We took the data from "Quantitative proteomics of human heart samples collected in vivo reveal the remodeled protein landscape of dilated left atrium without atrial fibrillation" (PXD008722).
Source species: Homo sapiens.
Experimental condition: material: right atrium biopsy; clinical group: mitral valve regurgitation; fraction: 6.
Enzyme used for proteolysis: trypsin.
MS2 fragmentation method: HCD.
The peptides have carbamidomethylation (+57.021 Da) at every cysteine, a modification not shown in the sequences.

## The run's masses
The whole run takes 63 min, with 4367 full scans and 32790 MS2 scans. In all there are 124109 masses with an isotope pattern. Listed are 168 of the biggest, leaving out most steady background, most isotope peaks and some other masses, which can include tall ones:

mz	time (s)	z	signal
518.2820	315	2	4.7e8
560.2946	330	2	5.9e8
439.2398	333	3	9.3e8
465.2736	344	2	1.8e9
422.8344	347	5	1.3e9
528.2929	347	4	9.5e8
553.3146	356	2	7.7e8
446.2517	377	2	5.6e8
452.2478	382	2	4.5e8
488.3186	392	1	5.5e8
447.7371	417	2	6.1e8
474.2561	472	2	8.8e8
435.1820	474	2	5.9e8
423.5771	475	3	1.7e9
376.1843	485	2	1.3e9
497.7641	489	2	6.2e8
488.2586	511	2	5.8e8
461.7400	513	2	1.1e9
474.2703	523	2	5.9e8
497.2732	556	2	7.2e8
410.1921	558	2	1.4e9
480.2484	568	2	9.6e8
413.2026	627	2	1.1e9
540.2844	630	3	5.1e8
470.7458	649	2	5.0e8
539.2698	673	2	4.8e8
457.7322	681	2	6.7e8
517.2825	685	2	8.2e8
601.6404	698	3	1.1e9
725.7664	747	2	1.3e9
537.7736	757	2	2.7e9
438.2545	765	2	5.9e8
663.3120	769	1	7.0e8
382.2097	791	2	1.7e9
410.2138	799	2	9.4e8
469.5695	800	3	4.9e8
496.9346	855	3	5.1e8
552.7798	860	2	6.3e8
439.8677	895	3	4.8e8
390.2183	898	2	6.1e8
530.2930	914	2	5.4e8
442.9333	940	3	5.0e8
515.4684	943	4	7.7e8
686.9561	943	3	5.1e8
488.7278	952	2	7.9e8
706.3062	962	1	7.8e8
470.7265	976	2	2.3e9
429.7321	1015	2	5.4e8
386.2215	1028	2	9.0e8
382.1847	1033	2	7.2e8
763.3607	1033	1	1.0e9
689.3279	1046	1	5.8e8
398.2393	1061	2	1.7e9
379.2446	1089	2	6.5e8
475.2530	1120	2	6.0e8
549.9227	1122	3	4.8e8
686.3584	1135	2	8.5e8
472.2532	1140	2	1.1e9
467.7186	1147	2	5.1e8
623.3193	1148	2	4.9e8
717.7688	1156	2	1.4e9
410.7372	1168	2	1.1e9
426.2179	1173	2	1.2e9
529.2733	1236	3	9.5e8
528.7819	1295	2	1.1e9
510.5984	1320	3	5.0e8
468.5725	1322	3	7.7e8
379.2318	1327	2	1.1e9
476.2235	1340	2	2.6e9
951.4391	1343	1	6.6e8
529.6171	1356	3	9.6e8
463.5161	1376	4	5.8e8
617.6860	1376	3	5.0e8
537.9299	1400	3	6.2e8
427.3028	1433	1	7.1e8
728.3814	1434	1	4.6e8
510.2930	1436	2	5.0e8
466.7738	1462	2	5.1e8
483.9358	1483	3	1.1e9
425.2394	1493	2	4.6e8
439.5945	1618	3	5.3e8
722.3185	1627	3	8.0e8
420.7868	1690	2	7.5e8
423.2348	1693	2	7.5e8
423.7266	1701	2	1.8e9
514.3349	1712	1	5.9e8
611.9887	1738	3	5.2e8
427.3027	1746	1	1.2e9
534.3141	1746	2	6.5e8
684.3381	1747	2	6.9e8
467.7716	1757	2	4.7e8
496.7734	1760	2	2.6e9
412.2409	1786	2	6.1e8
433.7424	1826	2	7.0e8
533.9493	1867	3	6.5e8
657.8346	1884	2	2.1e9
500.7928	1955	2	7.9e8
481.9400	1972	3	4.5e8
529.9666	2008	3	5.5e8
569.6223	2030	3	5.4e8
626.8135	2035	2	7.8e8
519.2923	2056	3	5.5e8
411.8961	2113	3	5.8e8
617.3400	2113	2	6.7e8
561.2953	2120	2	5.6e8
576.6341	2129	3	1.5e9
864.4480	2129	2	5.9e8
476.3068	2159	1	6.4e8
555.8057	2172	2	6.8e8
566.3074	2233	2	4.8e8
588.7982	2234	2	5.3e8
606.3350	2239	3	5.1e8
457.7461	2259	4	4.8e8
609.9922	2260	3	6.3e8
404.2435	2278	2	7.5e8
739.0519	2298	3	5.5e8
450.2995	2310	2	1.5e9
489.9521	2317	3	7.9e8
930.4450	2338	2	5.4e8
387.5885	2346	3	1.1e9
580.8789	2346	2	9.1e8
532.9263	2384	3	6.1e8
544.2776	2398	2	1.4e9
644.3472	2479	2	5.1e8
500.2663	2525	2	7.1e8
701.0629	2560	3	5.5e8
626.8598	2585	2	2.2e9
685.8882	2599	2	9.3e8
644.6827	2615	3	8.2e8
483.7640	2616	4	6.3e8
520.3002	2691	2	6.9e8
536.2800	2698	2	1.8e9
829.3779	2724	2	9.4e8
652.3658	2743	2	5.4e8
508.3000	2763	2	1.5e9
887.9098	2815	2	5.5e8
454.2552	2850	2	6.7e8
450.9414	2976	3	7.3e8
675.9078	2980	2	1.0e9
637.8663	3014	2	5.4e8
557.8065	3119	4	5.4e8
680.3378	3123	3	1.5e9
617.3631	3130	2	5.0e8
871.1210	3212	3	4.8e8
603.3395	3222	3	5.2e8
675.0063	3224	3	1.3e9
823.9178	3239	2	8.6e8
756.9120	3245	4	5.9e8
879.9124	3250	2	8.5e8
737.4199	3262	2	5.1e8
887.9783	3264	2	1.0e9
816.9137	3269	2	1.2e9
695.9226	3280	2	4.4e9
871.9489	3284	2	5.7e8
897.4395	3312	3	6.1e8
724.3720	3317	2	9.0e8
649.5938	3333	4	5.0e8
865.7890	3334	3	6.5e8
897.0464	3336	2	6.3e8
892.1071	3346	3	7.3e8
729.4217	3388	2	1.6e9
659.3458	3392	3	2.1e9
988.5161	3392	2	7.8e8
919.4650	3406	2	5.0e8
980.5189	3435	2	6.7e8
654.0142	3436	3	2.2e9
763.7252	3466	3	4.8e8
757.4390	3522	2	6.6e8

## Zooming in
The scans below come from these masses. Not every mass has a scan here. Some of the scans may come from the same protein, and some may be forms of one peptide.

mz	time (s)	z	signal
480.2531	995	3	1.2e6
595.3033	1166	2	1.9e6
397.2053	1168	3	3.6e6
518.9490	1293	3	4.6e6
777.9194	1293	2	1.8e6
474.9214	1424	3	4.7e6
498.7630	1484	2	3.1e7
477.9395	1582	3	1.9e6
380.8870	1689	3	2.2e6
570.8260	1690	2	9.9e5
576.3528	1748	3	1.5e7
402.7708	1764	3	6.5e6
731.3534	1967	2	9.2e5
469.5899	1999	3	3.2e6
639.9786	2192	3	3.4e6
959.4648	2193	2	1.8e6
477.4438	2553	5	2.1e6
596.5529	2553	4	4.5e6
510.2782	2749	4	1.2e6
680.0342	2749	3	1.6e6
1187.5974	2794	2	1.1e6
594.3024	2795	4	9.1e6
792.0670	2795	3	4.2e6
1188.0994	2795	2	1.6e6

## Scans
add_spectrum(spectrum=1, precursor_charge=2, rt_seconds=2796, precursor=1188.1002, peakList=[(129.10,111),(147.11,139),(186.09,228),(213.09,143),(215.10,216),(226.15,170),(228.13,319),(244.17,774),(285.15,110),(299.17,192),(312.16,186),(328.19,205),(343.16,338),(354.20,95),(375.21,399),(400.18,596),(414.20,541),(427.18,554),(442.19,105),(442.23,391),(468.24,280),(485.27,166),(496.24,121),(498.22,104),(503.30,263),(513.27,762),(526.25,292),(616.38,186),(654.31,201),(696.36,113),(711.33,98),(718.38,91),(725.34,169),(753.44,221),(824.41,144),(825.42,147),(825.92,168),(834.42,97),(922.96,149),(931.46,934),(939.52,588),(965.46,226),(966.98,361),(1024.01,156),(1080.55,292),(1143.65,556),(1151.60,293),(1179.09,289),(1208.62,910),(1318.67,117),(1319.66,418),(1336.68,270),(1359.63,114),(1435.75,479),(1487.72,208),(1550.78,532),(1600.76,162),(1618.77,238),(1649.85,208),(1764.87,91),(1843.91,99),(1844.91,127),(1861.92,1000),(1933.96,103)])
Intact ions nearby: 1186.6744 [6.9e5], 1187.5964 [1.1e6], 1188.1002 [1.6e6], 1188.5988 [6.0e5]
What it could be:
1. VDINAPDVDVQGPDWHLKMPK picked at isotope +1, confident, 99%
From: Neuroblast differentiation-associated protein AHNAK (AHNAK, Q09666)
Peak identities: y16 1861.92 | y16²⁺ 931.46 | y10 1208.62 | y2 244.17 | b5 513.27 | internal-DVQG 400.18 | y7 939.52 | internal-PDVD 427.18 | internal-DINA 414.20 | y13 1550.78 | y12 1435.75 | y11-NH3 1319.66 | y3 375.21 | b4 442.23 | y17²⁺ 966.98 | internal-DIN 343.16 | internal-IN 228.13 | y9 1151.60 | y19²⁺ 1080.55 | internal-PDVDV 526.25 | prec-NH3²⁺ 1179.09 | y11 1336.68 | y4 503.30 | internal-NA 186.09 | y6 753.44 | b2 215.10 | y14 1649.85 | b3 328.19 | internal-PDVDVQ 654.31 | internal-INA 299.17 | y5 616.38 | internal-PDV 312.16 | y2-H2O 226.15 | b7 725.34 | y14²⁺ iso1 825.92 | a5 485.27 | y18²⁺ 1024.01 | y16-NH3²⁺ 922.96 | y14²⁺ 825.42 | b8 824.41 | internal-PD 213.09 | y1 147.11 | y16-NH3 1844.91 | b5-NH3 496.24 | y11-H2O 1318.67 | y1-H2O 129.10 | internal-VQG 285.15 | y16-H2O 1843.91 | y15 1764.87 | y12²⁺ 718.38

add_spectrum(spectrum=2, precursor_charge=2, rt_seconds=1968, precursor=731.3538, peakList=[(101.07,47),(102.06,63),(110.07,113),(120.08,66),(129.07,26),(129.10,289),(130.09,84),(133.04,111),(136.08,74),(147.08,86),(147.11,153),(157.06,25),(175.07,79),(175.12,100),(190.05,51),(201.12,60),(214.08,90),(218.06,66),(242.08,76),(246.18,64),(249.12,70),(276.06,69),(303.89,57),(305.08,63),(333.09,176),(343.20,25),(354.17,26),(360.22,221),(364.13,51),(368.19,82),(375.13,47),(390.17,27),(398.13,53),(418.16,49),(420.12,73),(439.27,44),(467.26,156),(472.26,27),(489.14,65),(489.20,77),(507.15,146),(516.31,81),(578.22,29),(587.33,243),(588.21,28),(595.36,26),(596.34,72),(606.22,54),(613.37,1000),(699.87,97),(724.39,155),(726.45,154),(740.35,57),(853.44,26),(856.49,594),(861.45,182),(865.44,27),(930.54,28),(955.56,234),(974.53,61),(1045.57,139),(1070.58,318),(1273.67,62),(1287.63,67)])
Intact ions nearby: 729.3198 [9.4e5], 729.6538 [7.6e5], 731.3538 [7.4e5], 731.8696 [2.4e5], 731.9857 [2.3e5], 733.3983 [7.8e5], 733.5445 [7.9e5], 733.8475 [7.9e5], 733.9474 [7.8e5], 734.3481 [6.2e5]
What it could be: no peptide assigned

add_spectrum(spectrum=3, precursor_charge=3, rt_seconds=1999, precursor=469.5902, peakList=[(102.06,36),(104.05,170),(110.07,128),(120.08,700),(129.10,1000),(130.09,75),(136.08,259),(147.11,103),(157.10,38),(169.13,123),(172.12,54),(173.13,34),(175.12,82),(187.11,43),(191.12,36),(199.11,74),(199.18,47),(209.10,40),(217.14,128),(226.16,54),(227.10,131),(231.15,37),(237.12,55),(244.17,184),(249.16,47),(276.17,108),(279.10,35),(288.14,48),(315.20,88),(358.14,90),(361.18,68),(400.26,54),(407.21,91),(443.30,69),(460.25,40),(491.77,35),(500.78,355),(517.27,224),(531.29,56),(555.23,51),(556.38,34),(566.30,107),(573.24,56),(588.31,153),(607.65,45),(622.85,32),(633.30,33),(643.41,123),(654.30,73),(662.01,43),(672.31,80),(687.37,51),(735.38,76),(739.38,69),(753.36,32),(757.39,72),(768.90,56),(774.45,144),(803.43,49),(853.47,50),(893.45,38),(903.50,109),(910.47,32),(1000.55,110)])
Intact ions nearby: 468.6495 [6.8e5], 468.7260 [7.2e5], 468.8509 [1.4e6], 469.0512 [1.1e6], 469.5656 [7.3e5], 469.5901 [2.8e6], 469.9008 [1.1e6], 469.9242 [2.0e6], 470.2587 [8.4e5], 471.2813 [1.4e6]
What it could be:
1. FKMPEMSIKAPK, confident, 99%
From: Neuroblast differentiation-associated protein AHNAK (AHNAK, Q09666)
Peak identities: y1-H2O 129.10 | immonium F 120.08 | y9²⁺ 500.78 | y2 244.17 | immonium M 104.05 | y7 774.45 | y6 643.41 | y9 1000.55 | y8 903.50 | b2 276.17 | y10²⁺ 566.30 | y1 147.11 | b3 407.21 | internal-MPE 358.14 | y3 315.20 | y1-NH3 130.09 | y4 443.30 | y2-H2O 226.16 | internal-SIKA 400.26 | immonium E 102.06 | y9-H2O²⁺ 491.77 | y5 556.38 | b5 633.30

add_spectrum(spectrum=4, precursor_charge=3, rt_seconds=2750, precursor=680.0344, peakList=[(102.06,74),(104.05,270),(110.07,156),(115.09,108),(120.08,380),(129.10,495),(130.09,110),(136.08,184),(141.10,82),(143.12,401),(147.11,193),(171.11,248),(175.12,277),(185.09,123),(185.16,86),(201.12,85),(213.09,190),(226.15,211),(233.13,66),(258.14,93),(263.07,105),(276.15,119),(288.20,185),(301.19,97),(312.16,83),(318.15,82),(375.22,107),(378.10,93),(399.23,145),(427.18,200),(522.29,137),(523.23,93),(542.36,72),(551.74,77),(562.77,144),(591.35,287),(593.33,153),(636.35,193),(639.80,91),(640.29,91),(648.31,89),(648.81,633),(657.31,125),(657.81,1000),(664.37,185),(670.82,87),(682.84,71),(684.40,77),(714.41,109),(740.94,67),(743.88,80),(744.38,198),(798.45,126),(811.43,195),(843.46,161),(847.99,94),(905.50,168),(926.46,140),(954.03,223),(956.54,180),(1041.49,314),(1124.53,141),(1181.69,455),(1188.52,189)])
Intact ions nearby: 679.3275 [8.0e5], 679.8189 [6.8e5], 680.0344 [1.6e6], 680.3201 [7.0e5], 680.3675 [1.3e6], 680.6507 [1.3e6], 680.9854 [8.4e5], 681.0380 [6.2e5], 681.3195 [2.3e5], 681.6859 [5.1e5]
What it could be:
1. MPDVDISVPKIEGDLKGPK, confident, 99%
From: Neuroblast differentiation-associated protein AHNAK (AHNAK, Q09666)
Peak identities: y1-H2O 129.10 | y11 1181.69 | y11²⁺ 591.35 | immonium M 104.05 | y18²⁺ 954.03 | y2-H2O 226.15 | internal-PDVD 427.18 | y18³⁺ 636.35 | y1 147.11 | y9 956.54 | y17²⁺ 905.50 | y8 843.46 | y15²⁺ 798.45 | y1-NH3 130.09 | y7 714.41 | y3 301.19 | y16²⁺ 847.99 | internal-PDV 312.16 | y13²⁺ 684.40 | immonium E 102.06 | y5 542.36 | b13-NH3²⁺ 682.84 | y14²⁺ 740.94

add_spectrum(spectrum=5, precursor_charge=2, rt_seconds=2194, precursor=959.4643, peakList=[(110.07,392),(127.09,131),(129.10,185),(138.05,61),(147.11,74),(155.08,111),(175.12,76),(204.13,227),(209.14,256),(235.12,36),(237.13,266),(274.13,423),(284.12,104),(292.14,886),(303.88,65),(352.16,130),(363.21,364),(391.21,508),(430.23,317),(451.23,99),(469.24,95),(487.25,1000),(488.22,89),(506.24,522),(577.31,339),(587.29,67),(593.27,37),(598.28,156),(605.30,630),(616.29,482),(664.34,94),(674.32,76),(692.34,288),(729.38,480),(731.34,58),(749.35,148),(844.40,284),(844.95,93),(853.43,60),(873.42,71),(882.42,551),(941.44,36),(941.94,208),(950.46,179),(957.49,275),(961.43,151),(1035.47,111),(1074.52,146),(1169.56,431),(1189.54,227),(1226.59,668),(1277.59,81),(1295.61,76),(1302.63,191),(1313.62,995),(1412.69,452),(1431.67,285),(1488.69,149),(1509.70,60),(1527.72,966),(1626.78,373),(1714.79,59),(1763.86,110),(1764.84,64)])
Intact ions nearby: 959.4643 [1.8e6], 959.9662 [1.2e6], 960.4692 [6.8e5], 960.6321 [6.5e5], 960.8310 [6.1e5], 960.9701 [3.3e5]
What it could be:
1. GPHVDVSGPDIDIEGPEGK, confident, 99%
From: Neuroblast differentiation-associated protein AHNAK (AHNAK, Q09666)
Peak identities: y5 487.25 | y13 1313.62 | y15 1527.72 | b3 292.14 | y12 1226.59 | b6 605.30 | y17²⁺ 882.42 | b5 506.24 | b4 391.21 | y6 616.29 | y7 729.38 | y14 1412.69 | y11 1169.56 | b3-H2O 274.13 | immonium H 110.07 | y16 1626.78 | a4 363.21 | a6 577.31 | y4 430.23 | b7 692.34 | b14 1431.67 | y8 844.40 | y9 957.49 | internal-HV 237.13 | internal-HV-CO 209.14 | y2 204.13 | b12 1189.54 | b13 1302.63 | y1-H2O 129.10 | prec-H2O²⁺ 950.46 | y6-H2O 598.28 | b10 961.43 | b15 1488.69 | b8 749.35 | b11 1074.52 | a2 127.09 | internal-HVD 352.16 | b2 155.08 | internal-EGP 284.12 | internal-HVDV 451.23 | y5-H2O 469.24 | a7 664.34 | b5-H2O 488.22 | y13-H2O 1295.61 | b7-H2O 674.32 | y1 147.11 | y17-H2O²⁺ 873.42 | b6-H2O 587.29 | y15-H2O 1509.70 | b17 1714.79 | b8-H2O 731.34 | internal-PH 235.12

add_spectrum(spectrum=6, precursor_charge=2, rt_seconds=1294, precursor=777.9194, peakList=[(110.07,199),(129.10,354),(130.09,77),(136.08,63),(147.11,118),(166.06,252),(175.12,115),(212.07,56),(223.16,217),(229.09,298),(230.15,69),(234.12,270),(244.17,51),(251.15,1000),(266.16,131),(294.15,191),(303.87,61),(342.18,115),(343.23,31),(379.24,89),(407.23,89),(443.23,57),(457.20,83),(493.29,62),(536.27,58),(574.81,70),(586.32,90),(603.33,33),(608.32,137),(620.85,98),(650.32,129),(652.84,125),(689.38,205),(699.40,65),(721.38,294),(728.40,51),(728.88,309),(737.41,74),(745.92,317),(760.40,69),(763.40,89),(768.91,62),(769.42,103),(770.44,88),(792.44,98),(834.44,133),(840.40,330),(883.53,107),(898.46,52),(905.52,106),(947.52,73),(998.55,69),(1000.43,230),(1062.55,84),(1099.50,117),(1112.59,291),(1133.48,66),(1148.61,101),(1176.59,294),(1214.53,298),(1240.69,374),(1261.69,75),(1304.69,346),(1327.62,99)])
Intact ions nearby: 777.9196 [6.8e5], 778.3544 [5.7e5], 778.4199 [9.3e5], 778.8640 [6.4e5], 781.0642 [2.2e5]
What it could be:
1. LHKNDIAINELM(ox)K, confident, 99%
From: 26S proteasome non-ATPase regulatory subunit 7 (PSMD7, P51665)
Peak identities: b2 251.15 | y11-CH4SO 1240.69 | y1-H2O 129.10 | y11 1304.69 | prec-CH4SO²⁺ 745.92 | y10 1176.59 | y12²⁺ 721.38 | y10-CH4SO 1112.59 | a2 223.16 | y12-CH4SO²⁺ 689.38 | immonium H 110.07 | y2 294.15 | b5 608.32 | y7 834.44 | internal-HK 266.16 | y5 650.32 | y11²⁺ 652.84 | y1 147.11 | y8-CH4SO 883.53 | b8 905.52 | prec-H2O²⁺ iso1 769.42 | b10 1148.61 | b7 792.44 | y11-CH4SO²⁺ 620.85 | y5-CH4SO 586.32 | y3 407.23 | y6 763.40 | b3 379.24 | y7-CH4SO 770.44 | y9 1062.55 | y1-NH3 130.09 | b11 1261.69 | y8 947.52 | b10²⁺ 574.81 | y9-CH4SO 998.55 | y2-CH4SO 230.15 | y6-CH4SO 699.40 | prec-H2O²⁺ 768.91 | b4 493.29 | y4 536.27 | y3-CH4SO 343.23

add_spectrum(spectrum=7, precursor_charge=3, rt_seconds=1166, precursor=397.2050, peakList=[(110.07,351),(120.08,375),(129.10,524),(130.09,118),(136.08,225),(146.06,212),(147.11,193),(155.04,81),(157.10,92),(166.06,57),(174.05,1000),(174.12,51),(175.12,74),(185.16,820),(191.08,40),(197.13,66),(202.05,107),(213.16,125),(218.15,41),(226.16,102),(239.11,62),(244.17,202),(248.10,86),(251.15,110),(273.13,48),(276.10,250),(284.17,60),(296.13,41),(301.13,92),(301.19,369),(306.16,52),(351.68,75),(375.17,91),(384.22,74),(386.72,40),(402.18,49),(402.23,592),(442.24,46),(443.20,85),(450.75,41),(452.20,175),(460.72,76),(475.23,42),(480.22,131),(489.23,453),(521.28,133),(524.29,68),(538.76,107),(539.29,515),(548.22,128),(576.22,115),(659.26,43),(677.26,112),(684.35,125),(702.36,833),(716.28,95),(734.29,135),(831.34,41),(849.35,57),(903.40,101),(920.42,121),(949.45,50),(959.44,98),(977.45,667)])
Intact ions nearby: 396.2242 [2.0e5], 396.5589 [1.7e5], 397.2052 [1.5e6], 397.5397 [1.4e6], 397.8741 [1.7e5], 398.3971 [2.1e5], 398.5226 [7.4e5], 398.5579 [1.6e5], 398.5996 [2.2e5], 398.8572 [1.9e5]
What it could be:
1. IVGW(diox)YHTGPK, fairly confident, 90%
From: 26S proteasome non-ATPase regulatory subunit 7 (PSMD7, P51665)
Peak identities: y6 702.36 | a2 185.16 | y8 977.45 | y4 402.23 | y1-H2O 129.10 | y5 539.29 | y8²⁺ 489.23 | y3 301.19 | immonium H 110.07 | internal-GW(diox) 276.10 | immonium Y 136.08 | y2 244.17 | y1 147.11 | y7-NH3²⁺ 452.20 | y5-H2O 521.28 | y8-H2O²⁺ 480.22 | b2 213.16 | y6-H2O 684.35 | y7 920.42 | y1-NH3 130.09 | internal-GW(diox)YH 576.22 | y9²⁺ 538.76 | y2-H2O 226.16 | y7-NH3 903.40 | y8-H2O 959.44 | internal-VG 157.10 | internal-YH 301.13 | internal-VGW(diox) 375.17 | internal-GW(diox)-CO 248.10 | y7²⁺ 460.72 | y6²⁺ 351.68 | y4-H2O 384.22 | internal-HT 239.11 | internal-YHT 402.18 | internal-YH-CO 273.13 | internal-HTG 296.13

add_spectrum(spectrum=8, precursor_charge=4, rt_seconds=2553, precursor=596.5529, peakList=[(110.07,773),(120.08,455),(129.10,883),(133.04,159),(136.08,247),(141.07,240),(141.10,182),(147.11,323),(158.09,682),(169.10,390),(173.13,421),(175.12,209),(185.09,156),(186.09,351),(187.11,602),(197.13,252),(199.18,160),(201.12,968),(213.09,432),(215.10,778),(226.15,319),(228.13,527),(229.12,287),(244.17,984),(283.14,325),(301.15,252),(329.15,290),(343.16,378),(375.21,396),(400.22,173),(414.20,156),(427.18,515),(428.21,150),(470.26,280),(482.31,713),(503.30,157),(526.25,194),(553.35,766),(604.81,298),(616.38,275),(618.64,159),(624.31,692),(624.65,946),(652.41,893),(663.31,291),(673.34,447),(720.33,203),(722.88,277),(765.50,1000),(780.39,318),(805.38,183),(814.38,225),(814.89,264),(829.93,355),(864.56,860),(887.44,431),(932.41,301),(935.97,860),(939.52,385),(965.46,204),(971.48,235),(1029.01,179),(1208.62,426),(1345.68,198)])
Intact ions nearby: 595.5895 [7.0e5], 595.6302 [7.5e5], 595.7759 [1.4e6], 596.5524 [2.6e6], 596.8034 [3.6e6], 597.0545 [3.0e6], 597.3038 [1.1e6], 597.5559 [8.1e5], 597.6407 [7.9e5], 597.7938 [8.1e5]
What it could be:
1. VDINAPDVDVHGPDWHLKMPK, confident, 99%
From: Neuroblast differentiation-associated protein AHNAK (AHNAK, Q09666)
Peak identities: y2 244.17 | y16³⁺ iso1 624.65 | y1-H2O 129.10 | y16²⁺ 935.97 | b2 215.10 | immonium H 110.07 | y16³⁺ 624.31 | a2 187.11 | internal-PDVD 427.18 | y11²⁺ 673.34 | y15²⁺ 887.44 | y10 1208.62 | y3 375.21 | y7 939.52 | internal-DIN 343.16 | y14²⁺ 829.93 | internal-NAP 283.14 | y1 147.11 | y2-H2O 226.15 | y13²⁺ 780.39 | y10²⁺ 604.81 | internal-PDVDVH 663.31 | y7²⁺ 470.26 | y12²⁺ 722.88 | y5 616.38 | y17²⁺ 971.48 | y11 1345.68 | internal-PDVDV 526.25 | y4 503.30 | internal-DINA 414.20
Probably co-isolated: GDGVVLVAPPLR [z=2] - y1 175.12 | b4 329.15 | b5 428.21 | y4 482.31 | y5 553.35 | y6 652.41 | y7 765.50 | y8 864.56

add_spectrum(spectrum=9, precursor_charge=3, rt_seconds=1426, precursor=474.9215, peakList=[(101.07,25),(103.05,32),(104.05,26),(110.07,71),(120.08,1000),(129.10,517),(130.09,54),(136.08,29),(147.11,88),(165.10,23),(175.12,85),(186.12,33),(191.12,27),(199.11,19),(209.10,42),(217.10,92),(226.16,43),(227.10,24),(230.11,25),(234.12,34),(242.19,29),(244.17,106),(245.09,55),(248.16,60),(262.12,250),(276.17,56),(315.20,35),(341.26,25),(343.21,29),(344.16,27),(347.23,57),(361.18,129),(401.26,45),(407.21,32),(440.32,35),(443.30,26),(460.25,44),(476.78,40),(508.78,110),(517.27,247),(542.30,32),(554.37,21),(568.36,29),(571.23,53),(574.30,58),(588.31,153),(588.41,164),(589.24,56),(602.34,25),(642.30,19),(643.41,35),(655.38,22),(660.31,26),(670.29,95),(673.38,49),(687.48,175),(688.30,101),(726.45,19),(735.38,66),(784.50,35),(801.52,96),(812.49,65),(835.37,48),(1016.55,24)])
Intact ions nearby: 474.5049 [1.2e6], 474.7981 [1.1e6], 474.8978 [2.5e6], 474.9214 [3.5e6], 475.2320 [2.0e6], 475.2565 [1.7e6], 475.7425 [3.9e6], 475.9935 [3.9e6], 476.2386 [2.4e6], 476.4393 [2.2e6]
Compared with scan 3, the neutral mass is about 15.99 Da heavier. Shared peaks include that scan's b2, b3, y1, y2, y3, y4 and y6. Moved by the same mass, divided by the ion's charge: scan 3's y9 to 1016.55, y9²⁺ to 508.78, y10²⁺ to 574.30.
What it could be:
1. FKMPEM(ox)SIKAPK, confident, 99%
From: Neuroblast differentiation-associated protein AHNAK (AHNAK, Q09666)
Peak identities: immonium F 120.08 | y1-H2O 129.10 | y9²⁺ 508.78 | y2 244.17 | y1 147.11 | y10²⁺ 574.30 | b2 276.17 | y1-NH3 130.09 | y8²⁺ 460.25 | y2-H2O 226.16 | y9-CH4SO²⁺ 476.78 | y3 315.20 | y6 643.41 | b3 407.21 | y10-CH4SO²⁺ 542.30 | y4 443.30 | immonium M 104.05 | y9 1016.55 | y7-CH4SO 726.45

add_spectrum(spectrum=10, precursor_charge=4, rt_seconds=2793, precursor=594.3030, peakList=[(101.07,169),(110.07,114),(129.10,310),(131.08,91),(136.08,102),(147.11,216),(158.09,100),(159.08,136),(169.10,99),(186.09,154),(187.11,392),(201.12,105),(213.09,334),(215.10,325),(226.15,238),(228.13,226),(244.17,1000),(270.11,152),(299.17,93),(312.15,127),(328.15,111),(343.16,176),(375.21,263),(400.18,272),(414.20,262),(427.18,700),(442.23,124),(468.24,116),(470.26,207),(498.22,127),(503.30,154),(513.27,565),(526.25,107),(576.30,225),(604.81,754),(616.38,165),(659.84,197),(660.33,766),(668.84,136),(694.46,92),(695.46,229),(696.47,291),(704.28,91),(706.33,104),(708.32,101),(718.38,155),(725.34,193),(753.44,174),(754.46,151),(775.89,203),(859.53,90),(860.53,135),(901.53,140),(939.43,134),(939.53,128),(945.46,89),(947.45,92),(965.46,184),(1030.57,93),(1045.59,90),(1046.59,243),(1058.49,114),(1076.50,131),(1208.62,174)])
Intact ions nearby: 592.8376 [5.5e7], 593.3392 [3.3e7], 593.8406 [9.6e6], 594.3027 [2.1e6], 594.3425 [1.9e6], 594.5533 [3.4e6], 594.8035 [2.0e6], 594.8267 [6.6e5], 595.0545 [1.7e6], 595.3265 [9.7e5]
What it could be:
1. VDINAPDVDVQGPDWHLKMPK, confident, 99%
From: Neuroblast differentiation-associated protein AHNAK (AHNAK, Q09666)
Peak identities: y2 244.17 | y11-NH3²⁺ 660.33 | y10²⁺ 604.81 | internal-PDVD 427.18 | b5 513.27 | a2 187.11 | internal-PD 213.09 | b2 215.10 | y1-H2O 129.10 | internal-DVQG 400.18 | y3 375.21 | internal-DINA 414.20 | y2-H2O 226.15 | internal-IN 228.13 | y9²⁺ 576.30 | y1 147.11 | y7²⁺ 470.26 | y13²⁺ 775.89 | y11-H2O²⁺ 659.84 | b7 725.34 | internal-DIN 343.16 | y6 753.44 | y10 1208.62 | immonium Q 101.07 | y5 616.38 | y12²⁺ 718.38 | internal-NA 186.09 | y4 503.30 | internal-GPD 270.11 | y11²⁺ 668.84 | internal-PDV 312.15 | b4 442.23 | immonium H 110.07 | internal-PDVDV 526.25 | b7-NH3 708.32 | internal-NA-CO 158.09 | internal-AP 169.10 | internal-INA 299.17

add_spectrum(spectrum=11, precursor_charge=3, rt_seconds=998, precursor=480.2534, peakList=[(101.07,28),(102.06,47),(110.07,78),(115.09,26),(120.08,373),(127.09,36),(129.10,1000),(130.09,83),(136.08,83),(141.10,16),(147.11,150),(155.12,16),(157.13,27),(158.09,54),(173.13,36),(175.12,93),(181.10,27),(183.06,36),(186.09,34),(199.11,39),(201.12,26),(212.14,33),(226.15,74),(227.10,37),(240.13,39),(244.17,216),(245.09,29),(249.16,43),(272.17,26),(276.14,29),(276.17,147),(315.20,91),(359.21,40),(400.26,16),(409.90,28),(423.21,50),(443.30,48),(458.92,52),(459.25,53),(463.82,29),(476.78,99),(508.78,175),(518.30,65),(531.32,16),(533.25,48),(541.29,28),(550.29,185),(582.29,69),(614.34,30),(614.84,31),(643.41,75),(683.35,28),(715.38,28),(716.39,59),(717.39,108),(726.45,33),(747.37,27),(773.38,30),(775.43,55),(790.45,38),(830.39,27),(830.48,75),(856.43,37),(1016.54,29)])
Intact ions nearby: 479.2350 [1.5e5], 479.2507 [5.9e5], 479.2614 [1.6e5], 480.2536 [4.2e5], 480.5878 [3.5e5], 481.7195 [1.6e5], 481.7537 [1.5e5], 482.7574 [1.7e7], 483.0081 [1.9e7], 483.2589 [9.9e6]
Against scan 9, the neutral mass is about 16.00 Da heavier. The peaks in common include that scan's b2, y1, y2, y3, y4, y6, y9 and y9²⁺. Moved by the same mass, divided by the ion's charge: scan 9's b3 to 423.21, y10²⁺ to 582.29.
What it could be:
1. FKM(ox)PEM(ox)SIKAPK, confident, 99%
From: Neuroblast differentiation-associated protein AHNAK (AHNAK, Q09666)
Peak identities: y1-H2O 129.10 | immonium F 120.08 | y2 244.17 | y10-CH4SO²⁺ 550.29 | y9²⁺ 508.78 | y1 147.11 | b2 276.17 | y9-CH4SO²⁺ 476.78 | y3 315.20 | y1-NH3 130.09 | y6 643.41 | y2-H2O 226.15 | y10²⁺ 582.29 | prec-CH4SO³⁺ iso1 459.25 | prec-CH4SO³⁺ 458.92 | b3 423.21 | y4 443.30 | immonium E 102.06 | b3-CH4SO 359.21 | y7 790.45 | y7-CH4SO 726.45 | y9 1016.54 | internal-SIKA 400.26

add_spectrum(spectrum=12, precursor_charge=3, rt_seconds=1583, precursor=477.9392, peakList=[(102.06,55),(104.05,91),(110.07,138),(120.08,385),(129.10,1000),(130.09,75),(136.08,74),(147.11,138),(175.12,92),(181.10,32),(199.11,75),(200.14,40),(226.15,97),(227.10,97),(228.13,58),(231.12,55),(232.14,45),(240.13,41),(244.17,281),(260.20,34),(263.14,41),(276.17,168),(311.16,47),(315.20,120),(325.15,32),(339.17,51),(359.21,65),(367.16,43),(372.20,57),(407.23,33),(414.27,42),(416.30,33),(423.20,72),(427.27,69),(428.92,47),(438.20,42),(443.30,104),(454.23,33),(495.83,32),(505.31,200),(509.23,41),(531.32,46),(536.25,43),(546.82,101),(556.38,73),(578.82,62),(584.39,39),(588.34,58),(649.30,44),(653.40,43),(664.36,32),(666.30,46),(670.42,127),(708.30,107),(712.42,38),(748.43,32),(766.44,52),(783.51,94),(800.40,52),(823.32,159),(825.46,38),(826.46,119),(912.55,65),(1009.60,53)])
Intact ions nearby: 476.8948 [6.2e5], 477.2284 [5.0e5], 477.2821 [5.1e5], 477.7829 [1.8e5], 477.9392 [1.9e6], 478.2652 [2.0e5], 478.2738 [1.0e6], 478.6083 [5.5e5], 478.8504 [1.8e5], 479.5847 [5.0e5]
What it could be:
1. FKM(ox)PEINIKAPK, confident, 99%
From: Neuroblast differentiation-associated protein AHNAK (AHNAK, Q09666)
Peak identities: y1-H2O 129.10 | immonium F 120.08 | y2 244.17 | y9²⁺ 505.31 | b2 276.17 | y1 147.11 | y6 670.42 | y3 315.20 | y4 443.30 | y10-CH4SO²⁺ 546.82 | y2-H2O 226.15 | y7 783.51 | immonium M 104.05 | y1-NH3 130.09 | y5 556.38 | b3 423.20 | internal-NIKA 427.27 | b3-CH4SO 359.21 | y8 912.55 | y10²⁺ 578.82 | immonium E 102.06 | y9 1009.60 | y11³⁺ 428.92 | b5 649.30 | y6-NH3 653.40 | internal-PEIN 454.23 | b5²⁺ 325.15

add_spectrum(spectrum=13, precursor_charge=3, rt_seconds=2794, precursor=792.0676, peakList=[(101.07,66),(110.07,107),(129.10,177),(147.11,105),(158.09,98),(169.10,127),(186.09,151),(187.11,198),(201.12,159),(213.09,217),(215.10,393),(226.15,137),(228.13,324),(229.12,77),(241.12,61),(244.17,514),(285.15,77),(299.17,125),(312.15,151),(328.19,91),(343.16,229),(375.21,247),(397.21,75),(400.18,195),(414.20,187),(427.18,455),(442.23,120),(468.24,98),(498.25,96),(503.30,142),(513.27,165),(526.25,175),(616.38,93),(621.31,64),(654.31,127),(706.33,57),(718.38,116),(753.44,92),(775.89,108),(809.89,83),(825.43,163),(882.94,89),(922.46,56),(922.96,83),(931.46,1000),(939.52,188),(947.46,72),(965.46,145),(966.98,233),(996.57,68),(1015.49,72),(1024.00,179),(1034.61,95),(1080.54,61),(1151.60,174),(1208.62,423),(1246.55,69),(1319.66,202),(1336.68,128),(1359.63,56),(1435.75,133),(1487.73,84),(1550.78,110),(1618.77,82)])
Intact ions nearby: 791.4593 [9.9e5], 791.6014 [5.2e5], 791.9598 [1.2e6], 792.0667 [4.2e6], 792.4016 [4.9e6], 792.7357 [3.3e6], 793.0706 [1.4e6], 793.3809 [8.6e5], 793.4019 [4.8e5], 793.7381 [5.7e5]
The same neutral mass as scan 10, in a different charge state and at about the same time. Shared peaks include scan 10's y2, y3, y4, y5, y6, y10, y12²⁺ and y13²⁺.
What it could be:
1. VDINAPDVDVQGPDWHLKMPK, confident, 99%
From: Neuroblast differentiation-associated protein AHNAK (AHNAK, Q09666)
Peak identities: y16²⁺ 931.46 | y2 244.17 | internal-PDVD 427.18 | y10 1208.62 | b2 215.10 | internal-IN 228.13 | y3 375.21 | y17²⁺ 966.98 | internal-DIN 343.16 | internal-PD 213.09 | y11-NH3 1319.66 | a2 187.11 | internal-DVQG 400.18 | y7 939.52 | internal-DINA 414.20 | y18²⁺ 1024.00 | y1-H2O 129.10 | internal-PDVDV 526.25 | y9 1151.60 | b5 513.27 | y14²⁺ 825.43 | internal-DI-CO 201.12 | internal-PDV 312.15 | internal-NA 186.09 | y4 503.30 | y2-H2O 226.15 | y12 1435.75 | y11 1336.68 | internal-AP 169.10 | internal-PDVDVQ 654.31 | internal-INA 299.17 | b4 442.23 | y12²⁺ 718.38 | y13 1550.78 | y13²⁺ 775.89 | immonium H 110.07 | y1 147.11 | internal-NA-CO 158.09 | y5 616.38 | y6 753.44 | b3 328.19 | y15²⁺ 882.94 | y16-NH3²⁺ 922.96 | internal-VQG 285.15 | internal-DI 229.12 | y18-NH3²⁺ 1015.49 | immonium Q 101.07 | y19²⁺ 1080.54 | y16-H2O²⁺ 922.46

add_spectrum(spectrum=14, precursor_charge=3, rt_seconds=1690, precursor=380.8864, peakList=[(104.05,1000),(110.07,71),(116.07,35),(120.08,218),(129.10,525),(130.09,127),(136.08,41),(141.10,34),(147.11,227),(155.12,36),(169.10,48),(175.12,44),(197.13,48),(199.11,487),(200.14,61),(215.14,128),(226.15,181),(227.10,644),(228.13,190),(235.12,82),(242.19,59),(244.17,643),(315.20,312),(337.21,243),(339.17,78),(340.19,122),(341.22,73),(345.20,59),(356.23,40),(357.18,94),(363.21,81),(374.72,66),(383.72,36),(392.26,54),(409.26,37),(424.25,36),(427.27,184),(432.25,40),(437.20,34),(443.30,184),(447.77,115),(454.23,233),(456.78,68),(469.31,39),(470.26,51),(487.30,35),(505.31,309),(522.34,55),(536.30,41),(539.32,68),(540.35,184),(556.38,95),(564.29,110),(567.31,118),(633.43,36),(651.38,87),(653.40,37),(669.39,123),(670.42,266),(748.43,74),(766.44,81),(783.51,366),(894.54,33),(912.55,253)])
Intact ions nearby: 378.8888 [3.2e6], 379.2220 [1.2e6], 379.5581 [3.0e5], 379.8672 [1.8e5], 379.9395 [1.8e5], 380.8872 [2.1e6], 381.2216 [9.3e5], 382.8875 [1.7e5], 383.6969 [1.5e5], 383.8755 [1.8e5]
Against scan 12, this peptide measures about 291.16 Da lighter. Shared peaks include scan 12's y2, y3, y4, y5, y6, y7, y8 and y9²⁺.
What it could be:
1. MPEINIKAPK, confident, 99%
From: Neuroblast differentiation-associated protein AHNAK (AHNAK, Q09666)
Peak identities: immonium M 104.05 | internal-PE 227.10 | y2 244.17 | y1-H2O 129.10 | internal-PE-CO 199.11 | y7 783.51 | y3 315.20 | y9²⁺ 505.31 | y6 670.42 | y8 912.55 | y9³⁺ 337.21 | internal-PEIN 454.23 | y1 147.11 | internal-IN 228.13 | internal-NIKA 427.27 | y4 443.30 | y2-H2O 226.15 | y1-NH3 130.09 | internal-PEI 340.19 | internal-PEINI 567.31 | y8-H2O²⁺ 447.77 | y5 556.38 | internal-EIN 357.18 | internal-EIN-H2O 339.17 | internal-INI 341.22 | y8²⁺ 456.78 | internal-KA 200.14 | internal-IK 242.19 | y7²⁺ 392.26 | internal-EINI 470.26 | internal-AP 169.10 | internal-NIK 356.23 | internal-INIK 469.31 | y6-NH3 653.40 | internal-AP-CO 141.10 | y8-H2O 894.54

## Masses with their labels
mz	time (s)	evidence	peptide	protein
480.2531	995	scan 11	FKM(ox)PEM(ox)SIKAPK	AHNAK
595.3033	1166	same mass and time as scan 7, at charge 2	IVGW(diox)YHTGPK	PSMD7
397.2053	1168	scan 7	IVGW(diox)YHTGPK	PSMD7
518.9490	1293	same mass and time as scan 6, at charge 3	LHKNDIAINELM(ox)K	PSMD7
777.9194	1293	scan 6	LHKNDIAINELM(ox)K	PSMD7
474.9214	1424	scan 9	FKMPEM(ox)SIKAPK	AHNAK
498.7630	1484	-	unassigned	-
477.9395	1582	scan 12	FKM(ox)PEINIKAPK	AHNAK
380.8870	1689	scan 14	MPEINIKAPK	AHNAK
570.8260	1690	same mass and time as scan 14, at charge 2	MPEINIKAPK	AHNAK
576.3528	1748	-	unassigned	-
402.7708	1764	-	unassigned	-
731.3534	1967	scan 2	unassigned	-
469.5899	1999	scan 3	FKMPEMSIKAPK	AHNAK
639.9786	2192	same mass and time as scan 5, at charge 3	GPHVDVSGPDIDIEGPEGK	AHNAK
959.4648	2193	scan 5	GPHVDVSGPDIDIEGPEGK	AHNAK
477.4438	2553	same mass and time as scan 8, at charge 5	VDINAPDVDVHGPDWHLKMPK	AHNAK
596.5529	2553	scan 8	VDINAPDVDVHGPDWHLKMPK	AHNAK
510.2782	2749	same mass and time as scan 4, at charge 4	MPDVDISVPKIEGDLKGPK	AHNAK
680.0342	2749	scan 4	MPDVDISVPKIEGDLKGPK	AHNAK
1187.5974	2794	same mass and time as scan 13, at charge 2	VDINAPDVDVQGPDWHLKMPK	AHNAK
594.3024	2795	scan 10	VDINAPDVDVQGPDWHLKMPK	AHNAK
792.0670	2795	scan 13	VDINAPDVDVQGPDWHLKMPK	AHNAK
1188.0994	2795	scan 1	VDINAPDVDVQGPDWHLKMPK picked at isotope +1	AHNAK

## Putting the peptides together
- Scans 1, 3, 4, 5, 8, 9, 10, 11, 12, 13 and 14: 7 peptides of Neuroblast differentiation-associated protein AHNAK (AHNAK, Q09666). These scans cover residues 2417-2435, 3132-3152, 3584-3604, 4709-4720, 4837-4848 and 5145-5163 of its 5890 residues.
- Scans 6 and 7: 2 peptides of 26S proteasome non-ATPase regulatory subunit 7 (PSMD7, P51665). These scans cover residues 91-113 of its 324 residues.